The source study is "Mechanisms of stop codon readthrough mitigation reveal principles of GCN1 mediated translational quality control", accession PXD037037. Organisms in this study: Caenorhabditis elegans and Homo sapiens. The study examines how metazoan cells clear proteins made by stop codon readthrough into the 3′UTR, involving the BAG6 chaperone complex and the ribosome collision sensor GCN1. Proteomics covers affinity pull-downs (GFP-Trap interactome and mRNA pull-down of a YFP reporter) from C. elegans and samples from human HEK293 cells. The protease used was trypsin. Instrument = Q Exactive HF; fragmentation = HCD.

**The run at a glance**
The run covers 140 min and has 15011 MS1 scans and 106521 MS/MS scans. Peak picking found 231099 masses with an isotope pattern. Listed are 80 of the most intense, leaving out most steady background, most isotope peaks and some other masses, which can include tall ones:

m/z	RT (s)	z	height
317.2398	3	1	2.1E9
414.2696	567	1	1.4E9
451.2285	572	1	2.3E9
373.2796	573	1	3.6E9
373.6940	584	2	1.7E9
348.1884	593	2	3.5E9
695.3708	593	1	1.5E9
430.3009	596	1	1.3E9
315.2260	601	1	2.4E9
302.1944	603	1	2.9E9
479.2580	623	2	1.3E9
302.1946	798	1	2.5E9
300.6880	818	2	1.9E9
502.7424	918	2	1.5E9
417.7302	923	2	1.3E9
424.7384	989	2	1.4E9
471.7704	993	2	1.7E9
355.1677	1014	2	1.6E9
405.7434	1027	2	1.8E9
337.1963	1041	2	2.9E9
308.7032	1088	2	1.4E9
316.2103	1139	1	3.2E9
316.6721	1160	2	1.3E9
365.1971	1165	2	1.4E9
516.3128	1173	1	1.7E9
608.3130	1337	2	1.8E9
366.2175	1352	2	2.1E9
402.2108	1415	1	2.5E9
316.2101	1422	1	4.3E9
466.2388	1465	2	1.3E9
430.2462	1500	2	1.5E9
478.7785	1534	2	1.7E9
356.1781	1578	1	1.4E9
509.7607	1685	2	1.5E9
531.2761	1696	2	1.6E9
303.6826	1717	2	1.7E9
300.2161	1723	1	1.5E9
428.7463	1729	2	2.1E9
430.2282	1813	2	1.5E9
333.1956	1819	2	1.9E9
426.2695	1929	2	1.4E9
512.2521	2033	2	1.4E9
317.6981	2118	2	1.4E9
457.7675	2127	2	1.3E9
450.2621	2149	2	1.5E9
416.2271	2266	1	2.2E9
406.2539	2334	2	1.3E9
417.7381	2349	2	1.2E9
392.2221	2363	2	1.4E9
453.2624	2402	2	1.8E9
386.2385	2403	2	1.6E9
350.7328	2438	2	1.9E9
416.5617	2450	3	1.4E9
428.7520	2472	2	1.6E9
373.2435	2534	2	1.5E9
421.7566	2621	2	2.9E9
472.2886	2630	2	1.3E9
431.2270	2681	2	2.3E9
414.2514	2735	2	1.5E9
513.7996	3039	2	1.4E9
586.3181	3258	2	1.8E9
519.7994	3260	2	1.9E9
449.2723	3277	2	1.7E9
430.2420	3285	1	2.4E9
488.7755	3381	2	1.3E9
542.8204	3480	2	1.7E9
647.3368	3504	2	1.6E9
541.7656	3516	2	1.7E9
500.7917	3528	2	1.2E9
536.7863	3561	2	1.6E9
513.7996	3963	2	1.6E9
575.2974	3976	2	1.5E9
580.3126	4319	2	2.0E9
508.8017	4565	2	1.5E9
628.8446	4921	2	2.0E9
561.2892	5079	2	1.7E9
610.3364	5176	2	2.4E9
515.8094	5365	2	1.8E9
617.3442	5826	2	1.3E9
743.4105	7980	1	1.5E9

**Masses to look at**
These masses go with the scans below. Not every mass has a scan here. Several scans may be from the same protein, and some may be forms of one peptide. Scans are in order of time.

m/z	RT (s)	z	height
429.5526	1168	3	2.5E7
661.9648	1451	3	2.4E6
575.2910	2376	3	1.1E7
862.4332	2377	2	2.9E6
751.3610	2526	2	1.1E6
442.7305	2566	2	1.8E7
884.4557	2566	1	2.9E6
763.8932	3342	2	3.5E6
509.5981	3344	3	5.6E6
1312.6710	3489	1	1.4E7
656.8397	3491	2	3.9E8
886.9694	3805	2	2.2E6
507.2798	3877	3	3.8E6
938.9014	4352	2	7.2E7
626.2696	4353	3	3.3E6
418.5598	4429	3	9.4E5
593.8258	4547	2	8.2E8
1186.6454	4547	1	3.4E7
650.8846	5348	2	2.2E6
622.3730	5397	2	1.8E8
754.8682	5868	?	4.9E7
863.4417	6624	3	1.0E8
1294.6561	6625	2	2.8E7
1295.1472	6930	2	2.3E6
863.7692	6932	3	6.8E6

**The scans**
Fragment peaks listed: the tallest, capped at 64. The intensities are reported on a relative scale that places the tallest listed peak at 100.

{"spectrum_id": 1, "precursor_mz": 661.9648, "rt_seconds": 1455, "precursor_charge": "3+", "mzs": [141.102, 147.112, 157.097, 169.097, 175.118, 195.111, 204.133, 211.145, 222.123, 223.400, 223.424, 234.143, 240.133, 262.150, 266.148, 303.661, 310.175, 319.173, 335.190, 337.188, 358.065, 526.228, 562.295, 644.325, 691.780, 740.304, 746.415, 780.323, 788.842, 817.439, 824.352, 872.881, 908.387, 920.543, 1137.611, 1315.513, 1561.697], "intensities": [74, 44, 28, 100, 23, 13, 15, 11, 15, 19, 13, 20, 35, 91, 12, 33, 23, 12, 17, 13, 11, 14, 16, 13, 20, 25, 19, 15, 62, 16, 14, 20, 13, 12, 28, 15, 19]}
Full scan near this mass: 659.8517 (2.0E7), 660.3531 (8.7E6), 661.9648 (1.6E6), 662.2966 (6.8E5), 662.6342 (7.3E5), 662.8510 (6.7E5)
What each peak is: nothing assigned
Best match: unknown

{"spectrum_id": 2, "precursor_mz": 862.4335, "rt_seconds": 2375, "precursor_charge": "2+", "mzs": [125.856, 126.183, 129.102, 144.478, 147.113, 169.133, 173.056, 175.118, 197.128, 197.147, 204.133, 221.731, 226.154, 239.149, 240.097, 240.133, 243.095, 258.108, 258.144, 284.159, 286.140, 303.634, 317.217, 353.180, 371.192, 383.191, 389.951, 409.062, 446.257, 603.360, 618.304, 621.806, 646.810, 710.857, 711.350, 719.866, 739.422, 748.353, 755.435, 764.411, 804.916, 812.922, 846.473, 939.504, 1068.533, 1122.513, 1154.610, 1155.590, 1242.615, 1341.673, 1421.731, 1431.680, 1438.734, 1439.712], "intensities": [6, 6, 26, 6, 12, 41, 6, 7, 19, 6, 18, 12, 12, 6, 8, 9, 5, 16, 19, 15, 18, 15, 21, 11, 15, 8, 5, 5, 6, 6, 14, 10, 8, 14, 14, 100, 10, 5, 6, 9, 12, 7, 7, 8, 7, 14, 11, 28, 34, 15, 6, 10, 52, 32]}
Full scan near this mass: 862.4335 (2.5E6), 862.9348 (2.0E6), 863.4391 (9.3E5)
What each peak is: y_1 +K at 147.113, y_2 +G at 204.133, y_3 +L at 317.217, y_4 +E at 446.257, y_6 +RH at 739.422, y_8 +AE at 939.504, y_9 +E at 1068.533, y_10 +S at 1155.590, y_11 +S at 1242.615, y_11(2+) at 621.806, y_12 +V at 1341.673, y_13 +P at 1438.734, y_13(2+) at 719.866, y_15(2+) +GI at 804.916, b_2 +DG at 173.056, b_3 +I at 286.140, b_4 +P at 383.191, y_1-H2O at 129.102, y_13-H2O(2+) at 710.857, y_13-NH3(2+) at 711.350, a_3 at 258.144, internal-PV-CO at 169.133, internal-PV at 197.128, internal-PVS at 284.159, internal-PVSS at 371.192
Best match: DGIPVSSEAERHELGK (99%)
Protein: Endoplasmic reticulum-Golgi intermediate compartment protein 3 (ERGIC3, Q9Y282, Homo sapiens)

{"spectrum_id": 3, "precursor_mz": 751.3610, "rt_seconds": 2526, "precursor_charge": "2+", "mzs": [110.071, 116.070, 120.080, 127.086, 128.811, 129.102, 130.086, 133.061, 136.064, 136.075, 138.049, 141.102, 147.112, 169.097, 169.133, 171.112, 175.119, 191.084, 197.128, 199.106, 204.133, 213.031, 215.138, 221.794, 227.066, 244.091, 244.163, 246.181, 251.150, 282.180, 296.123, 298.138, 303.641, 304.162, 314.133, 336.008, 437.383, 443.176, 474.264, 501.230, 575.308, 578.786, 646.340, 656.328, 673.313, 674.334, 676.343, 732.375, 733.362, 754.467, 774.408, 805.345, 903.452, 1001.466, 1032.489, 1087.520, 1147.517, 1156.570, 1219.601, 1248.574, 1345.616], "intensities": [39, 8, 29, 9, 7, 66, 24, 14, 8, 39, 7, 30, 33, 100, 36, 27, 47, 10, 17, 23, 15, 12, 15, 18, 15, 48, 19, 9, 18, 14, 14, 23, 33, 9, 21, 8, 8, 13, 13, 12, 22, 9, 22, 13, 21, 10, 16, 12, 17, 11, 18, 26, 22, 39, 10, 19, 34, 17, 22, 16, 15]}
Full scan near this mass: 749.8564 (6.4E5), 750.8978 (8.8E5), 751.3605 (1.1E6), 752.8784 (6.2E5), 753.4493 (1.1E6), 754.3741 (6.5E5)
What each peak is: y_1 +R at 175.119, y_2 +E at 304.162, y_4 +GL at 474.264, y_5 +T at 575.308, y_6 +A at 646.340, y_7 +Q at 774.408, y_8 +E at 903.452, y_9 +E at 1032.489, y_10 +D at 1147.517, y_11 +T at 1248.574, y_12 +P at 1345.616, y_12(2+) at 673.313, a_2 at 129.102, internal-PTD-H2O at 296.123, internal-PTD at 314.133, internal-PTDE at 443.176
Best match: GVPTDEEQATGLER (99%)
Protein: Cytochrome c oxidase subunit 5B, mitochondrial (COX5B, P10606, Homo sapiens)

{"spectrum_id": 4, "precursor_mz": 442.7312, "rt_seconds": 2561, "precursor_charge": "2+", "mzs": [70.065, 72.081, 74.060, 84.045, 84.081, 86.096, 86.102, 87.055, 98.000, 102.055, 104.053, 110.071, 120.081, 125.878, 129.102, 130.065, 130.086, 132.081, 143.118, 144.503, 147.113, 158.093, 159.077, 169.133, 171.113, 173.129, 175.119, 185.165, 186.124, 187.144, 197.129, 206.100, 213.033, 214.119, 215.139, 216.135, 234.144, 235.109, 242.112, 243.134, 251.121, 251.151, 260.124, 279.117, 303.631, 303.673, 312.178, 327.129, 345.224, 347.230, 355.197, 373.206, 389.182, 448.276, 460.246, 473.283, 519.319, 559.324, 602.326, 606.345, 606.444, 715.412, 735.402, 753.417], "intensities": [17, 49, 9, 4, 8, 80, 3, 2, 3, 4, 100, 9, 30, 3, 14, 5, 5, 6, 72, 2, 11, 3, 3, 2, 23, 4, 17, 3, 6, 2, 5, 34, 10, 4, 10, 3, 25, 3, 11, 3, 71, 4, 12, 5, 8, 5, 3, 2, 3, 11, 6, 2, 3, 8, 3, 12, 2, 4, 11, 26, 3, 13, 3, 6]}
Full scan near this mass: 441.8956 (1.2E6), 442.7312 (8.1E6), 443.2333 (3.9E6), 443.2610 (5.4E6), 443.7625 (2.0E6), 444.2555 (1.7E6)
What each peak is: y_1 +K at 147.113, y_2 +S at 234.144, y_3 +L at 347.230, y_4 +T at 448.276, y_5 +A at 519.319, y_6 +S at 606.345, y_6(2+) at 303.673, y_7 +F at 753.417, b_2 +MF at 279.117, y_1-H2O at 129.102, y_1-NH3 at 130.086, y_2-H2O at 216.135, y_5-H2O(2+) at 251.151, y_7-H2O at 735.402, a_2 at 251.121, internal-SA at 159.077, internal-TL-CO at 187.144, internal-TL-H2O at 197.129, internal-TL at 215.139, internal-FS at 235.109, internal-SAT-H2O at 242.112, internal-SAT at 260.124, internal-SATL at 373.206, imm T at 74.060, imm K-NH3 at 84.081, imm L/I at 86.096, imm M at 104.053, imm F at 120.081
Best match: MFSATLSK (99%)
Protein: Spliceosome RNA helicase DDX39B (DDX39B, Q13838, Homo sapiens) (or a close relative)

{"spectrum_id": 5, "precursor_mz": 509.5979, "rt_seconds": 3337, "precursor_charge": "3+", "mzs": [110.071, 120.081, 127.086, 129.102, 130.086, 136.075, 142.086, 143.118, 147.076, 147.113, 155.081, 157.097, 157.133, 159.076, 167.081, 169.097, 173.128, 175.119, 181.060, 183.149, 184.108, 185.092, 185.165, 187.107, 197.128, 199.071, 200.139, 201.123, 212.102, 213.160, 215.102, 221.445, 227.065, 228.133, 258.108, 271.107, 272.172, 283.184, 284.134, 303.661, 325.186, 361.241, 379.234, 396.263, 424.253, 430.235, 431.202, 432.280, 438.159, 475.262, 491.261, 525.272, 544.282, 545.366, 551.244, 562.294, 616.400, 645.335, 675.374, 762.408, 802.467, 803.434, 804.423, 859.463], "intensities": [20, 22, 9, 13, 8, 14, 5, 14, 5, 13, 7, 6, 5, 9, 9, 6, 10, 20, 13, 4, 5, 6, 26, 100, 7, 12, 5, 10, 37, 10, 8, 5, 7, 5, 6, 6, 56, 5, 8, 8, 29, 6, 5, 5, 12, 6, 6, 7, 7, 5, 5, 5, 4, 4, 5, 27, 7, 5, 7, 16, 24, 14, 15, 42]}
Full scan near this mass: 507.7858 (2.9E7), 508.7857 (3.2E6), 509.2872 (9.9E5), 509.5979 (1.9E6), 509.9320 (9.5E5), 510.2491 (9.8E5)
What each peak is: y_1 +R at 175.119, y_3 +NK(+58.01) at 475.262, y_4 +S at 562.294, y_5 +I at 675.374, y_6 +S at 762.408, y_7 +P at 859.463, y_7(2+) at 430.235, y_4-H2O at 544.282, b_2-H2O at 227.065, b_4-H2O at 438.159, b_5-H2O at 551.244
Best match: EDPNLVPSISNK(+58.01)R (75%)
Protein: Cytochrome c oxidase subunit 5B, mitochondrial (COX5B, P10606, Homo sapiens), if the peptide is right

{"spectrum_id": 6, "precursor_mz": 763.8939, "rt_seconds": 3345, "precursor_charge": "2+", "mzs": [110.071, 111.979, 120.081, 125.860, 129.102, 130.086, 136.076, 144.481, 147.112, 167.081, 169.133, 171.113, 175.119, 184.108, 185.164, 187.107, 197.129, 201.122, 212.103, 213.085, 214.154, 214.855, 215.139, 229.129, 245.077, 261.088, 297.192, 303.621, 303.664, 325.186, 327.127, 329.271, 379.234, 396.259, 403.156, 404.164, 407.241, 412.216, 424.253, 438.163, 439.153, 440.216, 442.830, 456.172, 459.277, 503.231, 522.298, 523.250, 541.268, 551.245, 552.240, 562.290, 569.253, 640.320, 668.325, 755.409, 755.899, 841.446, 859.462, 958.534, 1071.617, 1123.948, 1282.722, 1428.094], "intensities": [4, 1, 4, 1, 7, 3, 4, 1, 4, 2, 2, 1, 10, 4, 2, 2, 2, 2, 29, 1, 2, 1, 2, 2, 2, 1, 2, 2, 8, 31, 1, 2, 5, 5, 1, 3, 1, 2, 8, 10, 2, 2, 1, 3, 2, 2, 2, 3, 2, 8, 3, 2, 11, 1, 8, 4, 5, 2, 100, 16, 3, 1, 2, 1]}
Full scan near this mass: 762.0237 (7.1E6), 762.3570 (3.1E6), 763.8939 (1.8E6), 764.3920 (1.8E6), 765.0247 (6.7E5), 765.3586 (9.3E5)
What each peak is: y_1 +R at 175.119, y_4 +SNK(+58.01) at 562.290, y_7 +PSI at 859.462, y_8 +V at 958.534, y_9 +L at 1071.617, y_11 +PN at 1282.722, b_2 +ED at 245.077, b_4 +PN at 456.172, b_5 +L at 569.253, b_6 +V at 668.325, y_7-H2O at 841.446, b_4-H2O at 438.163, b_5-H2O at 551.245, internal-VP-CO at 169.133, internal-PN-CO at 184.108, internal-VP at 197.129, internal-SI at 201.122, internal-PN at 212.103, internal-DP at 213.085, internal-PNL at 325.186, internal-DPN at 327.127, internal-PNLV at 424.253, internal-DPNL at 440.216
Best match: EDPNLVPSISNK(+58.01)R (70%)
Protein: Cytochrome c oxidase subunit 5B, mitochondrial (COX5B, P10606, Homo sapiens), if the peptide is right

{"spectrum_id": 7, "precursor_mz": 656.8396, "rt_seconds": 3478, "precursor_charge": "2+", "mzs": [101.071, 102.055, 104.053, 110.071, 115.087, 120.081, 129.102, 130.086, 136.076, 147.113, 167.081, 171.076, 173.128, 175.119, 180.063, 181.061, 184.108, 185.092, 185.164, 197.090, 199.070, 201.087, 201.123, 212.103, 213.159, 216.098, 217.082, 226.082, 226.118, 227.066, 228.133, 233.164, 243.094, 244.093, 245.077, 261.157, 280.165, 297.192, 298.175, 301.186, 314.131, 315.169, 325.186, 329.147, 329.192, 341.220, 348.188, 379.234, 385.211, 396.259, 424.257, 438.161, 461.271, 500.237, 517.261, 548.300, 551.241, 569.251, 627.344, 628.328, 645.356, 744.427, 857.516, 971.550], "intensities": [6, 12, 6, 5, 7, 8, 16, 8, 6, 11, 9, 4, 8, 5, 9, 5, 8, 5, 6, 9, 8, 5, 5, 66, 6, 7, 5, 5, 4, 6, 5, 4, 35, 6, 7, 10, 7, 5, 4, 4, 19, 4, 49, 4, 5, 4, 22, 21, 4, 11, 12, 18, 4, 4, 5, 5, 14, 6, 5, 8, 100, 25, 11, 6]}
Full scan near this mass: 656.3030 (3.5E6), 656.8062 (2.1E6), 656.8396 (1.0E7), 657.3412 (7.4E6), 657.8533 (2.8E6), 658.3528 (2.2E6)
What each peak is: y_1 +K at 147.113, y_2 +N at 261.157, y_3 +S at 348.188, y_4 +I at 461.271, y_5 +S at 548.300, y_6 +P at 645.356, y_7 +V at 744.427, y_8 +L at 857.516, y_9 +N at 971.550, b_2 +ED at 245.077, b_5 +PNL at 569.251, y_1-H2O at 129.102, y_1-NH3 at 130.086, y_6-H2O at 627.344, y_6-NH3 at 628.328, b_2-H2O at 227.066, b_4-H2O at 438.161, b_5-H2O at 551.241, a_1 at 102.055, a_2 at 217.082, a_3 at 314.131, internal-PS-H2O at 167.081, internal-SI-CO at 173.128, internal-PN-CO at 184.108, internal-PS at 185.092, internal-LV-CO at 185.164, internal-SI at 201.123, internal-PN at 212.103, internal-LV at 213.159, internal-NL at 228.133, internal-PSI-H2O at 280.165, internal-PSI at 298.175, internal-ISN at 315.169, internal-PNL at 325.186, internal-PSIS at 385.211, internal-PNLV at 424.257
Best match: EDPNLVPSISNK (99%)
Protein: Cytochrome c oxidase subunit 5B, mitochondrial (COX5B, P10606, Homo sapiens)

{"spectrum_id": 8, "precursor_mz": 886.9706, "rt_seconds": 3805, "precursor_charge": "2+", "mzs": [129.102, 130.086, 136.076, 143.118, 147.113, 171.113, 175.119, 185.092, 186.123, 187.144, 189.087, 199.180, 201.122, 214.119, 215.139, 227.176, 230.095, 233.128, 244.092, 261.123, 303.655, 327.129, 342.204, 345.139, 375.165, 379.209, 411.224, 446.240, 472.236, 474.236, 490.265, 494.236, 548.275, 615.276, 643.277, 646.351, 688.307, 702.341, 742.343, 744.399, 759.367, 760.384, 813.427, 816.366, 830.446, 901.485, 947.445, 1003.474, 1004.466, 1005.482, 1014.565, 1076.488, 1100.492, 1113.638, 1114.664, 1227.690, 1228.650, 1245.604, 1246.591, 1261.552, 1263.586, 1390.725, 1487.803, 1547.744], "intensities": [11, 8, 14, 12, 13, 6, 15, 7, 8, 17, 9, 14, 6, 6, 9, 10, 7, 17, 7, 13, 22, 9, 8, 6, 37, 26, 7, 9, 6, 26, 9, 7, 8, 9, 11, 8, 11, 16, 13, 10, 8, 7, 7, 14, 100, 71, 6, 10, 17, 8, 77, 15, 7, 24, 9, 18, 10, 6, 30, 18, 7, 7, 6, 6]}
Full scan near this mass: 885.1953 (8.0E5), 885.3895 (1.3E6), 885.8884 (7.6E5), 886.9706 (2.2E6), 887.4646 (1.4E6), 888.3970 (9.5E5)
What each peak is: y_1 +R at 175.119, y_6 at 548.275, y_8 +PK(+57.02) at 830.446, y_9 +A at 901.485, y_10 +L at 1014.565, y_11 +V at 1113.638, y_12 +N at 1227.690, y_13 +Y at 1390.725, y_14 +P at 1487.803, y_14(2+) at 744.399, b_2 +GL at 171.113, b_7 at 759.367, y_5-NH3 at 474.236, y_8-NH3 at 813.427, b_6-NH3 at 643.277, b_7-NH3 at 742.343, a_2 at 143.118, internal-NV-CO at 186.123, internal-NV at 214.119, internal-PY-CO at 233.128, internal-PY at 261.123, internal-PYN at 375.165, internal-YNVL at 490.265, imm Y at 136.076
Best match: GLDPYNVLAPK(+57.02)GASGTR (70%)
Protein: Cytochrome c oxidase subunit 5B, mitochondrial (COX5B, P10606, Homo sapiens), if the peptide is right

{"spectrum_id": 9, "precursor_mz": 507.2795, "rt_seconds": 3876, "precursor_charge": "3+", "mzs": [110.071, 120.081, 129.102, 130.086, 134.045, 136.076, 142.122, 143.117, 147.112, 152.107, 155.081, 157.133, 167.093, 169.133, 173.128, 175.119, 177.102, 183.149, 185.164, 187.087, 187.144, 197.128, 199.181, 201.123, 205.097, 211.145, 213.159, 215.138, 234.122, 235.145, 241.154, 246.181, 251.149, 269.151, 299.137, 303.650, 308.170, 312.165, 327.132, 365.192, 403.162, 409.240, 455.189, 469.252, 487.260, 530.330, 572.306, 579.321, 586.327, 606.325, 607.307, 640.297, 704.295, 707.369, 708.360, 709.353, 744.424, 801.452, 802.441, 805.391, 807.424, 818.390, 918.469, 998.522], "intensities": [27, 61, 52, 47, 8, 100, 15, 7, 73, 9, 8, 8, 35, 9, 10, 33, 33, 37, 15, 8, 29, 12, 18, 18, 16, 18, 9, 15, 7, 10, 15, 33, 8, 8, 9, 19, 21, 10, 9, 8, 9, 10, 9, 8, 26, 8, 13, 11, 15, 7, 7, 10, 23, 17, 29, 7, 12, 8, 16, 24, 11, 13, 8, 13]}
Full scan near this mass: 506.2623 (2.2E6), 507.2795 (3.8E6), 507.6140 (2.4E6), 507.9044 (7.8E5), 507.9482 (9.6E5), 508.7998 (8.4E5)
What each peak is: y_1 +K at 147.112, y_2 +V at 246.181, y_3 +Y at 409.240, y_4 +Y at 572.306, y_8 at 998.522, b_2 +LT at 215.138, b_5 +LH(+57.02)G at 579.321, y_1-H2O at 129.102, y_1-NH3 at 130.086, b_2-H2O at 197.128, a_2 at 187.144, internal-LH(+57.02)G at 365.192, internal-QYY at 455.189, imm H at 110.071, imm Y at 136.076
Best match: LTLH(+57.02)GLQQYYVK (70%)
Protein: Spliceosome RNA helicase DDX39B (DDX39B, Q13838, Homo sapiens) (or a close relative), if the peptide is right

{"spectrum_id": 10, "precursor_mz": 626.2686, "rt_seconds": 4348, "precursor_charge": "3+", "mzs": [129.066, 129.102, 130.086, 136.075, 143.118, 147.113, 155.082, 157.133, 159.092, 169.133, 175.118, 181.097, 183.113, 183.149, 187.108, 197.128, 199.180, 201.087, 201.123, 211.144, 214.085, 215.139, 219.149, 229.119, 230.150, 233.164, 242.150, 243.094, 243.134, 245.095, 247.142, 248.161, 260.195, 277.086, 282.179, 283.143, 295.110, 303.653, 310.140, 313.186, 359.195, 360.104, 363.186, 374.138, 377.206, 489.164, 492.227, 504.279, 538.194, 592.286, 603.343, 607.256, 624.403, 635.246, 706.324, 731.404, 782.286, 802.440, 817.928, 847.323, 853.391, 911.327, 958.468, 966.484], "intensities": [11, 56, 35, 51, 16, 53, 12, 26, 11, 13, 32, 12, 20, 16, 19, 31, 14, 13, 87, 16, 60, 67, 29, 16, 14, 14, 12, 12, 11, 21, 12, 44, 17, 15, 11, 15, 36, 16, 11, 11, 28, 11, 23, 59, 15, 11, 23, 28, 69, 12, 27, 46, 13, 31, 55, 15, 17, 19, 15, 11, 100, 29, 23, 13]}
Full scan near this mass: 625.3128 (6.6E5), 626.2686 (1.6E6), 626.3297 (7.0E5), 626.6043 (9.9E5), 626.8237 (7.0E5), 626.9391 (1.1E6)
What each peak is: y_1 +K at 147.113, y_2 +T at 248.161, y_3 +E at 377.206, y_4 +D at 492.227, y_5 +D at 607.256, y_6 +V at 706.324, y_7 +F at 853.391, y_8 +I at 966.484, b_2 +FM(+15.99) at 295.110, b_4 +QD at 538.194, b_5 +P at 635.246, b_6 +M(+15.99) at 782.286, b_7 +E at 911.327, y_1-H2O at 129.102, y_1-NH3 at 130.086, y_2-H2O at 230.150, y_3-H2O at 359.195, b_7-CH4SO at 847.323, internal-DDE at 360.104, internal-PM(+15.99)E at 374.138, internal-DPM(+15.99)E at 489.164
Best match: FM(+15.99)QDPM(+15.99)EIFVDDETK (99%)
Protein: Spliceosome RNA helicase DDX39B (DDX39B, Q13838, Homo sapiens)

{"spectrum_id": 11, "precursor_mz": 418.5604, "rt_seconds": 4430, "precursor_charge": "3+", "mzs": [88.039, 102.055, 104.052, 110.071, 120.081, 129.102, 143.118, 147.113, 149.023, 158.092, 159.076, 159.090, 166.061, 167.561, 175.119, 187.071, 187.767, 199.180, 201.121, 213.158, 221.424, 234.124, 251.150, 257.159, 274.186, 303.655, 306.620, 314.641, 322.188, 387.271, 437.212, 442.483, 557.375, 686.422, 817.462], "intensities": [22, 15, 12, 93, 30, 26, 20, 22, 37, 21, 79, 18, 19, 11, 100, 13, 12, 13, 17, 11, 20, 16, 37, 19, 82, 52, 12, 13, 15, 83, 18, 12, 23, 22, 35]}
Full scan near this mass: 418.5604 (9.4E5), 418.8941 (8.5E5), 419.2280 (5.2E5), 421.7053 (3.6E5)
What each peak is: y_1 +R at 175.119, y_2 +V at 274.186, y_3 +I at 387.271, y_5 +GL at 557.375, y_6 +E at 686.422, y_7 +M at 817.462, b_2 +DA at 187.071, b_4 +LH at 437.212, y_1-NH3 at 158.092, y_2-NH3 at 257.159, a_1 at 88.039, a_2 at 159.076, internal-IV at 213.158, internal-LH at 251.150, internal-ALH at 322.188, imm E at 102.055, imm M at 104.052, imm H at 110.071
Best match: DALHMEGLIVR (99%)
Protein: Protein fem-1 homolog B (FEM1B, Q9UK73, Homo sapiens)

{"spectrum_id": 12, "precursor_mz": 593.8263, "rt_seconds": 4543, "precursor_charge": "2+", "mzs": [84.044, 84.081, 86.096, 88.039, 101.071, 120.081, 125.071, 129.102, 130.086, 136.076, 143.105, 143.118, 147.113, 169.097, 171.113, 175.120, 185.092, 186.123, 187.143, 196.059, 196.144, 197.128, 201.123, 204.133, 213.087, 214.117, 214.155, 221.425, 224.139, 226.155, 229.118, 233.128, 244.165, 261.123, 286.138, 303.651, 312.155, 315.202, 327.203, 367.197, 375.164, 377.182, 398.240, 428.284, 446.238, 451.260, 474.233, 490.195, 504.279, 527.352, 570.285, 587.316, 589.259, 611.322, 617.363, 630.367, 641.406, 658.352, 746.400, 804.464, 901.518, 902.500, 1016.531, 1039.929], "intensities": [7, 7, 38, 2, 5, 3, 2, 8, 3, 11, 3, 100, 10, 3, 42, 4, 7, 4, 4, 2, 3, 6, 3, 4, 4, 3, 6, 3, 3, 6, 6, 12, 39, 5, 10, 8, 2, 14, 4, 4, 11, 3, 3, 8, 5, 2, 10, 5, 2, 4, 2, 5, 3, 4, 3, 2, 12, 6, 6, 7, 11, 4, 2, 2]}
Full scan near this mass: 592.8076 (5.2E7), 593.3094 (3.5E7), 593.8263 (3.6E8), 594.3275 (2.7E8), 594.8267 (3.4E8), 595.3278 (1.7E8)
What each peak is: y_1 +K at 147.113, y_2 +P at 244.165, y_3 +A at 315.202, y_4 +L at 428.284, y_5 +V at 527.352, y_6 +N at 641.406, y_7 +Y at 804.464, y_8 +P at 901.518, y_8(2+) at 451.260, y_9 +D at 1016.531, b_2 +GL at 171.113, b_3 +D at 286.138, y_1-H2O at 129.102, y_1-NH3 at 130.086, y_2-H2O at 226.155, a_2 at 143.118, internal-AP at 169.097, internal-DP-CO at 185.092, internal-NV-CO at 186.123, internal-LD-CO at 201.123, internal-DP at 213.087, internal-NV at 214.117, internal-LD at 229.118, internal-PY-CO at 233.128, internal-PY at 261.123, internal-NVL at 327.203, internal-PYN at 375.164, internal-YNV at 377.182, internal-NVLA at 398.240, internal-PYNV at 474.233, internal-DPYN at 490.195, internal-PYNVL at 587.316, internal-PYNVLA at 658.352, imm K-NH3 at 84.081, imm L/I at 86.096, imm D at 88.039, imm Y at 136.076
Best match: GLDPYNVLAPK (99%)
Protein: Cytochrome c oxidase subunit 5B, mitochondrial (COX5B, P10606, Homo sapiens)

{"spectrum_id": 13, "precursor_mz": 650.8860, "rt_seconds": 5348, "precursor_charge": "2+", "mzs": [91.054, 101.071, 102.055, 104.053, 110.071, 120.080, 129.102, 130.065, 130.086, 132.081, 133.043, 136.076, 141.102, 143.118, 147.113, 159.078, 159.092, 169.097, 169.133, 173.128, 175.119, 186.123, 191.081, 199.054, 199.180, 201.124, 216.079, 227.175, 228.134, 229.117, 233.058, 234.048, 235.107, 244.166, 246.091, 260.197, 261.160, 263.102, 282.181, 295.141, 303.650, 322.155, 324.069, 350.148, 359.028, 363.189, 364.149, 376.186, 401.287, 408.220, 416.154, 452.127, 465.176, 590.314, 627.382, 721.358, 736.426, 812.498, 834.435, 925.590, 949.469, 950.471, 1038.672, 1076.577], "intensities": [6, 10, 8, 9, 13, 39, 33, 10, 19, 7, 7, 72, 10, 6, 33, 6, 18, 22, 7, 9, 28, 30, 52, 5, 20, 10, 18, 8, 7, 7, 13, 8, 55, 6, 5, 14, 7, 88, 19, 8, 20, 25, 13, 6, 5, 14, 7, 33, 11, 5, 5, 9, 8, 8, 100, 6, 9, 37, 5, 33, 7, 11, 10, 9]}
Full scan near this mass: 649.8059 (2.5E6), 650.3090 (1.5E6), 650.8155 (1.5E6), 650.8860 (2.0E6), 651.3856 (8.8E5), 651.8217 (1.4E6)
What each peak is: y_1 +R at 175.119, y_3 +LL at 401.287, y_5 +PE at 627.382, y_6 +K(+57.02) at 812.498, y_7 +L at 925.590, y_8 +L at 1038.672, b_2 +DF at 263.102, b_3 +L at 376.186, a_2 at 235.107, imm E at 102.055, imm F at 120.080
Best match: DFLLK(+57.02)PELLR (70%); else DFLLK(+57.02)PEILR (20%)
The sequence fits with Ile and with Leu.
Protein: Spliceosome RNA helicase DDX39B (DDX39B, Q13838, Homo sapiens) (or a close relative)

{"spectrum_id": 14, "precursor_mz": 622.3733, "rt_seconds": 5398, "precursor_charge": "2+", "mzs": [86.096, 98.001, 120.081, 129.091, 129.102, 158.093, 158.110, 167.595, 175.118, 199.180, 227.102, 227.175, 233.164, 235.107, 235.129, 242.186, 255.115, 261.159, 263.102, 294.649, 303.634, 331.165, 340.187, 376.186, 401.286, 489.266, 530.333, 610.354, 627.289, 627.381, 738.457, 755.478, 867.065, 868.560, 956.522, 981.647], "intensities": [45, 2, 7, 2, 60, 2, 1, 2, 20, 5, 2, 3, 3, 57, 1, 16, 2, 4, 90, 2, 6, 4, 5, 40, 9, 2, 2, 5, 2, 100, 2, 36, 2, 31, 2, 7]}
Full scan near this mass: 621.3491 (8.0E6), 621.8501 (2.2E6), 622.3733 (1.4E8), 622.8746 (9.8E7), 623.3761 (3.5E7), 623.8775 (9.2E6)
What each peak is: y_1 +R at 175.118, y_3 +LL at 401.286, y_4 +E at 530.333, y_5 +P at 627.381, y_6 +K at 755.478, y_7 +L at 868.560, y_8 +L at 981.647, b_2 +DF at 263.102, b_3 +L at 376.186, b_4 +L at 489.266, y_1-NH3 at 158.093, y_5-NH3 at 610.354, y_6-NH3 at 738.457, a_2 at 235.107, internal-LL-CO at 199.180, internal-PE at 227.102, internal-LL at 227.175, internal-FL-CO at 233.164, internal-LK at 242.186, internal-FL at 261.159, internal-PEL at 340.187, imm L/I at 86.096, imm F at 120.081
Best match: DFLLKPELLR (85%); else DFLLKPEILR (10%)
The sequence fits with Ile and with Leu.
Protein: Spliceosome RNA helicase DDX39B (DDX39B, Q13838, Homo sapiens) (or a close relative)

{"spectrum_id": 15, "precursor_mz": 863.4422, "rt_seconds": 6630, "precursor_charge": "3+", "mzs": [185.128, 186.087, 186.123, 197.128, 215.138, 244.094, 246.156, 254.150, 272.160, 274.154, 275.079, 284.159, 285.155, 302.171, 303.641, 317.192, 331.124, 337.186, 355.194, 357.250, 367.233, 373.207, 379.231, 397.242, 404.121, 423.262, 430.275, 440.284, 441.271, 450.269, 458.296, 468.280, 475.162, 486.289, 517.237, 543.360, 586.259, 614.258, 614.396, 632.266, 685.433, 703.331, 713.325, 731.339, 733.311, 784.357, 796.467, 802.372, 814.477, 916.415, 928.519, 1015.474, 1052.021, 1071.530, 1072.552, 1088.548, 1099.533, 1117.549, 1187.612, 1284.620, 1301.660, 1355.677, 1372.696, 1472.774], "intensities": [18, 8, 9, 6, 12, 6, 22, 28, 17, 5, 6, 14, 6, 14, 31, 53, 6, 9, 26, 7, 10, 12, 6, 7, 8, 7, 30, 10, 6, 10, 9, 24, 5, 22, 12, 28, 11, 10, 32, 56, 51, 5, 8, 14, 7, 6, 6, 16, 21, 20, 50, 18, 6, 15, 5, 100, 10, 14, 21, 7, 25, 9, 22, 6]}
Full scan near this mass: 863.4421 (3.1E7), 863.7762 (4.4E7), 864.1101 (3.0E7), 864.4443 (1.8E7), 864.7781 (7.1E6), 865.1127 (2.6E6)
What each peak is: y_2 +AR at 246.156, y_3 +A at 317.192, y_4 +I at 430.275, y_5 +L at 543.360, y_6 +A at 614.396, y_7 +A at 685.433, y_8 +E at 814.477, y_9 +N at 928.519, y_10 +C(+57.02) at 1088.548, y_11 +V at 1187.612, y_12 +N at 1301.660, y_13 +A at 1372.696, y_21(2+) at 1052.021, b_2 +LA at 185.128, b_3 +S at 272.160, b_5 +LT at 486.289, b_12 at 1117.549, y_8-H2O at 796.467, y_10-NH3 at 1071.530, y_13-NH3 at 1355.677, b_3-H2O at 254.150, b_4-H2O at 367.233, b_5-H2O at 468.280, b_12-H2O at 1099.533, a_5 at 458.296, internal-AN at 186.087, internal-LT-H2O at 197.128, internal-LT at 215.138, internal-NE at 244.094, internal-C(+57.02)N at 275.079, internal-SLT-H2O at 284.159, internal-VAN at 285.155, internal-SLT at 302.171, internal-SGAD at 331.124, internal-ASLT at 373.207, internal-C(+57.02)NE at 404.121, internal-C(+57.02)NEA at 475.162, internal-PGFSGA at 517.237
Best match: LASLTPGFSGADVANVC(+57.02)NEAALIAAR (99%)
Protein: Mitochondrial inner membrane m-AAA protease component AFG3L2 (AFG3L2, Q9Y4W6, Homo sapiens)

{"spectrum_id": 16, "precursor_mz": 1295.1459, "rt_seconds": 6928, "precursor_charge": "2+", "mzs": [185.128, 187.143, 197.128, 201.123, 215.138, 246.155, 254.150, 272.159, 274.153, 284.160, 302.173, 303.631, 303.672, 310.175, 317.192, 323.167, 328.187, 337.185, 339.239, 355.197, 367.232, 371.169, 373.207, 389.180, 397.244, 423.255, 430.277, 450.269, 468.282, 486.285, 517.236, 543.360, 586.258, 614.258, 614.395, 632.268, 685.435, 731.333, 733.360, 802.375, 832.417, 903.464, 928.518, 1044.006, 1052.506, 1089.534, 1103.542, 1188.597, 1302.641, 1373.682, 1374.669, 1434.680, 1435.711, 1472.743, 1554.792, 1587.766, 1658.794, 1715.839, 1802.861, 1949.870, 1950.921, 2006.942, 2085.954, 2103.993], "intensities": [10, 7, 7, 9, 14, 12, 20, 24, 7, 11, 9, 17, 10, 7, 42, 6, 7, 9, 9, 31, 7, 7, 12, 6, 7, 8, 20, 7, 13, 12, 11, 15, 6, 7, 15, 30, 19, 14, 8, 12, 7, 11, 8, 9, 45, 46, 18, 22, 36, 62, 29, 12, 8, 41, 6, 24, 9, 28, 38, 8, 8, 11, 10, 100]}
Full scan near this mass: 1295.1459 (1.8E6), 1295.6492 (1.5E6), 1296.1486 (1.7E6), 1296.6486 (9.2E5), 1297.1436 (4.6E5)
Compared with scan 15, the neutral mass is about 0.97 Da heavier. Shared peaks include that scan's b_3, b_5, y_2, y_3, y_4, y_5, y_6 and y_7. Shifted by that mass, divided by the ion's charge: that scan's y_10 to 1089.534, y_11 to 1188.597, y_12 to 1302.641, y_13 to 1373.682, y_21(2+) to 1052.506.
What each peak is: y_2 +AR at 246.155, y_3 +A at 317.192, y_4 +I at 430.277, y_5 +L at 543.360, y_6 +A at 614.395, y_7 +A at 685.435, y_10 +C(+57.02)N(+0.98)E at 1089.534, y_11 +V at 1188.597, y_12 +N at 1302.641, y_13 +A at 1373.682, y_14 +V at 1472.743, y_15 +D at 1587.766, y_16 +A at 1658.794, y_17 +G at 1715.839, y_18 +S at 1802.861, y_20 +GF at 2006.942, y_21 +P at 2103.993, y_21(2+) at 1052.506, b_2 +LA at 185.128, b_3 +S at 272.159, b_5 +LT at 486.285, y_21-NH3(2+) at 1044.006, b_3-H2O at 254.150, b_4-H2O at 367.232, b_5-H2O at 468.282, internal-LT-CO at 187.143, internal-LT-H2O at 197.128, internal-SL at 201.123, internal-LT at 215.138, internal-ASLT at 373.207, internal-PGFS at 389.180, internal-PGFSGA at 517.236
Best match: LASLTPGFSGADVANVC(+57.02)N(+0.98)EAALIAAR (95%)
Protein: Mitochondrial inner membrane m-AAA protease component AFG3L2 (AFG3L2, Q9Y4W6, Homo sapiens)

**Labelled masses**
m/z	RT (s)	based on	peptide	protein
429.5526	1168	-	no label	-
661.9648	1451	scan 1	no label	-
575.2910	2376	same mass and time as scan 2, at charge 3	DGIPVSSEAERHELGK	ERGIC3
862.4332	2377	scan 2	DGIPVSSEAERHELGK	ERGIC3
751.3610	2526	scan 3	GVPTDEEQATGLER	COX5B
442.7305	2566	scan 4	MFSATLSK	DDX39B (or a close relative)
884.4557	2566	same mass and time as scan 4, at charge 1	MFSATLSK	DDX39B (or a close relative)
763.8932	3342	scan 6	EDPNLVPSISNK(+58.01)R (uncertain)	COX5B, if the peptide is right
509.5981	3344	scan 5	EDPNLVPSISNK(+58.01)R (uncertain)	COX5B, if the peptide is right
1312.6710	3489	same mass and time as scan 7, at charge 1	EDPNLVPSISNK	COX5B
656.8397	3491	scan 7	EDPNLVPSISNK	COX5B
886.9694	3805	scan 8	GLDPYNVLAPK(+57.02)GASGTR (uncertain)	COX5B, if the peptide is right
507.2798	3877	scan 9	LTLH(+57.02)GLQQYYVK (uncertain)	DDX39B (or a close relative), if the peptide is right
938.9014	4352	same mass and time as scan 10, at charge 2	FM(+15.99)QDPM(+15.99)EIFVDDETK	DDX39B
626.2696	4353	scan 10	FM(+15.99)QDPM(+15.99)EIFVDDETK	DDX39B
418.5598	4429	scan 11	DALHMEGLIVR	FEM1B
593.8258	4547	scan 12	GLDPYNVLAPK	COX5B
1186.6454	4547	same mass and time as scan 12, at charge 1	GLDPYNVLAPK	COX5B
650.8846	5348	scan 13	DFLLK(+57.02)PELLR (I or L uncertain)	DDX39B (or a close relative)
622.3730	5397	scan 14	DFLLKPELLR	DDX39B (or a close relative)
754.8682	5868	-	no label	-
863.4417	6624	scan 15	LASLTPGFSGADVANVC(+57.02)NEAALIAAR	AFG3L2
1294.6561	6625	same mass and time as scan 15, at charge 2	LASLTPGFSGADVANVC(+57.02)NEAALIAAR	AFG3L2
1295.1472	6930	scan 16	LASLTPGFSGADVANVC(+57.02)N(+0.98)EAALIAAR	AFG3L2
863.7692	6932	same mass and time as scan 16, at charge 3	LASLTPGFSGADVANVC(+57.02)N(+0.98)EAALIAAR	AFG3L2

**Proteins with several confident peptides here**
- Scans 3, 7 and 12: 3 peptides of Cytochrome c oxidase subunit 5B, mitochondrial (COX5B, P10606, Homo sapiens). These scans cover residues 36-49, 58-68 and 75-86 of its 129 residues. Scans 5, 6 and 8 may belong here too.
- Scans 4, 10, 13 and 14: 3 peptides of Spliceosome RNA helicase DDX39B (DDX39B, Q13838, Homo sapiens). These scans cover residues 49-58, 226-233 and 242-256 of its 428 residues. 2 of the peptides could also come from a close relative. Scan 9 may belong here too.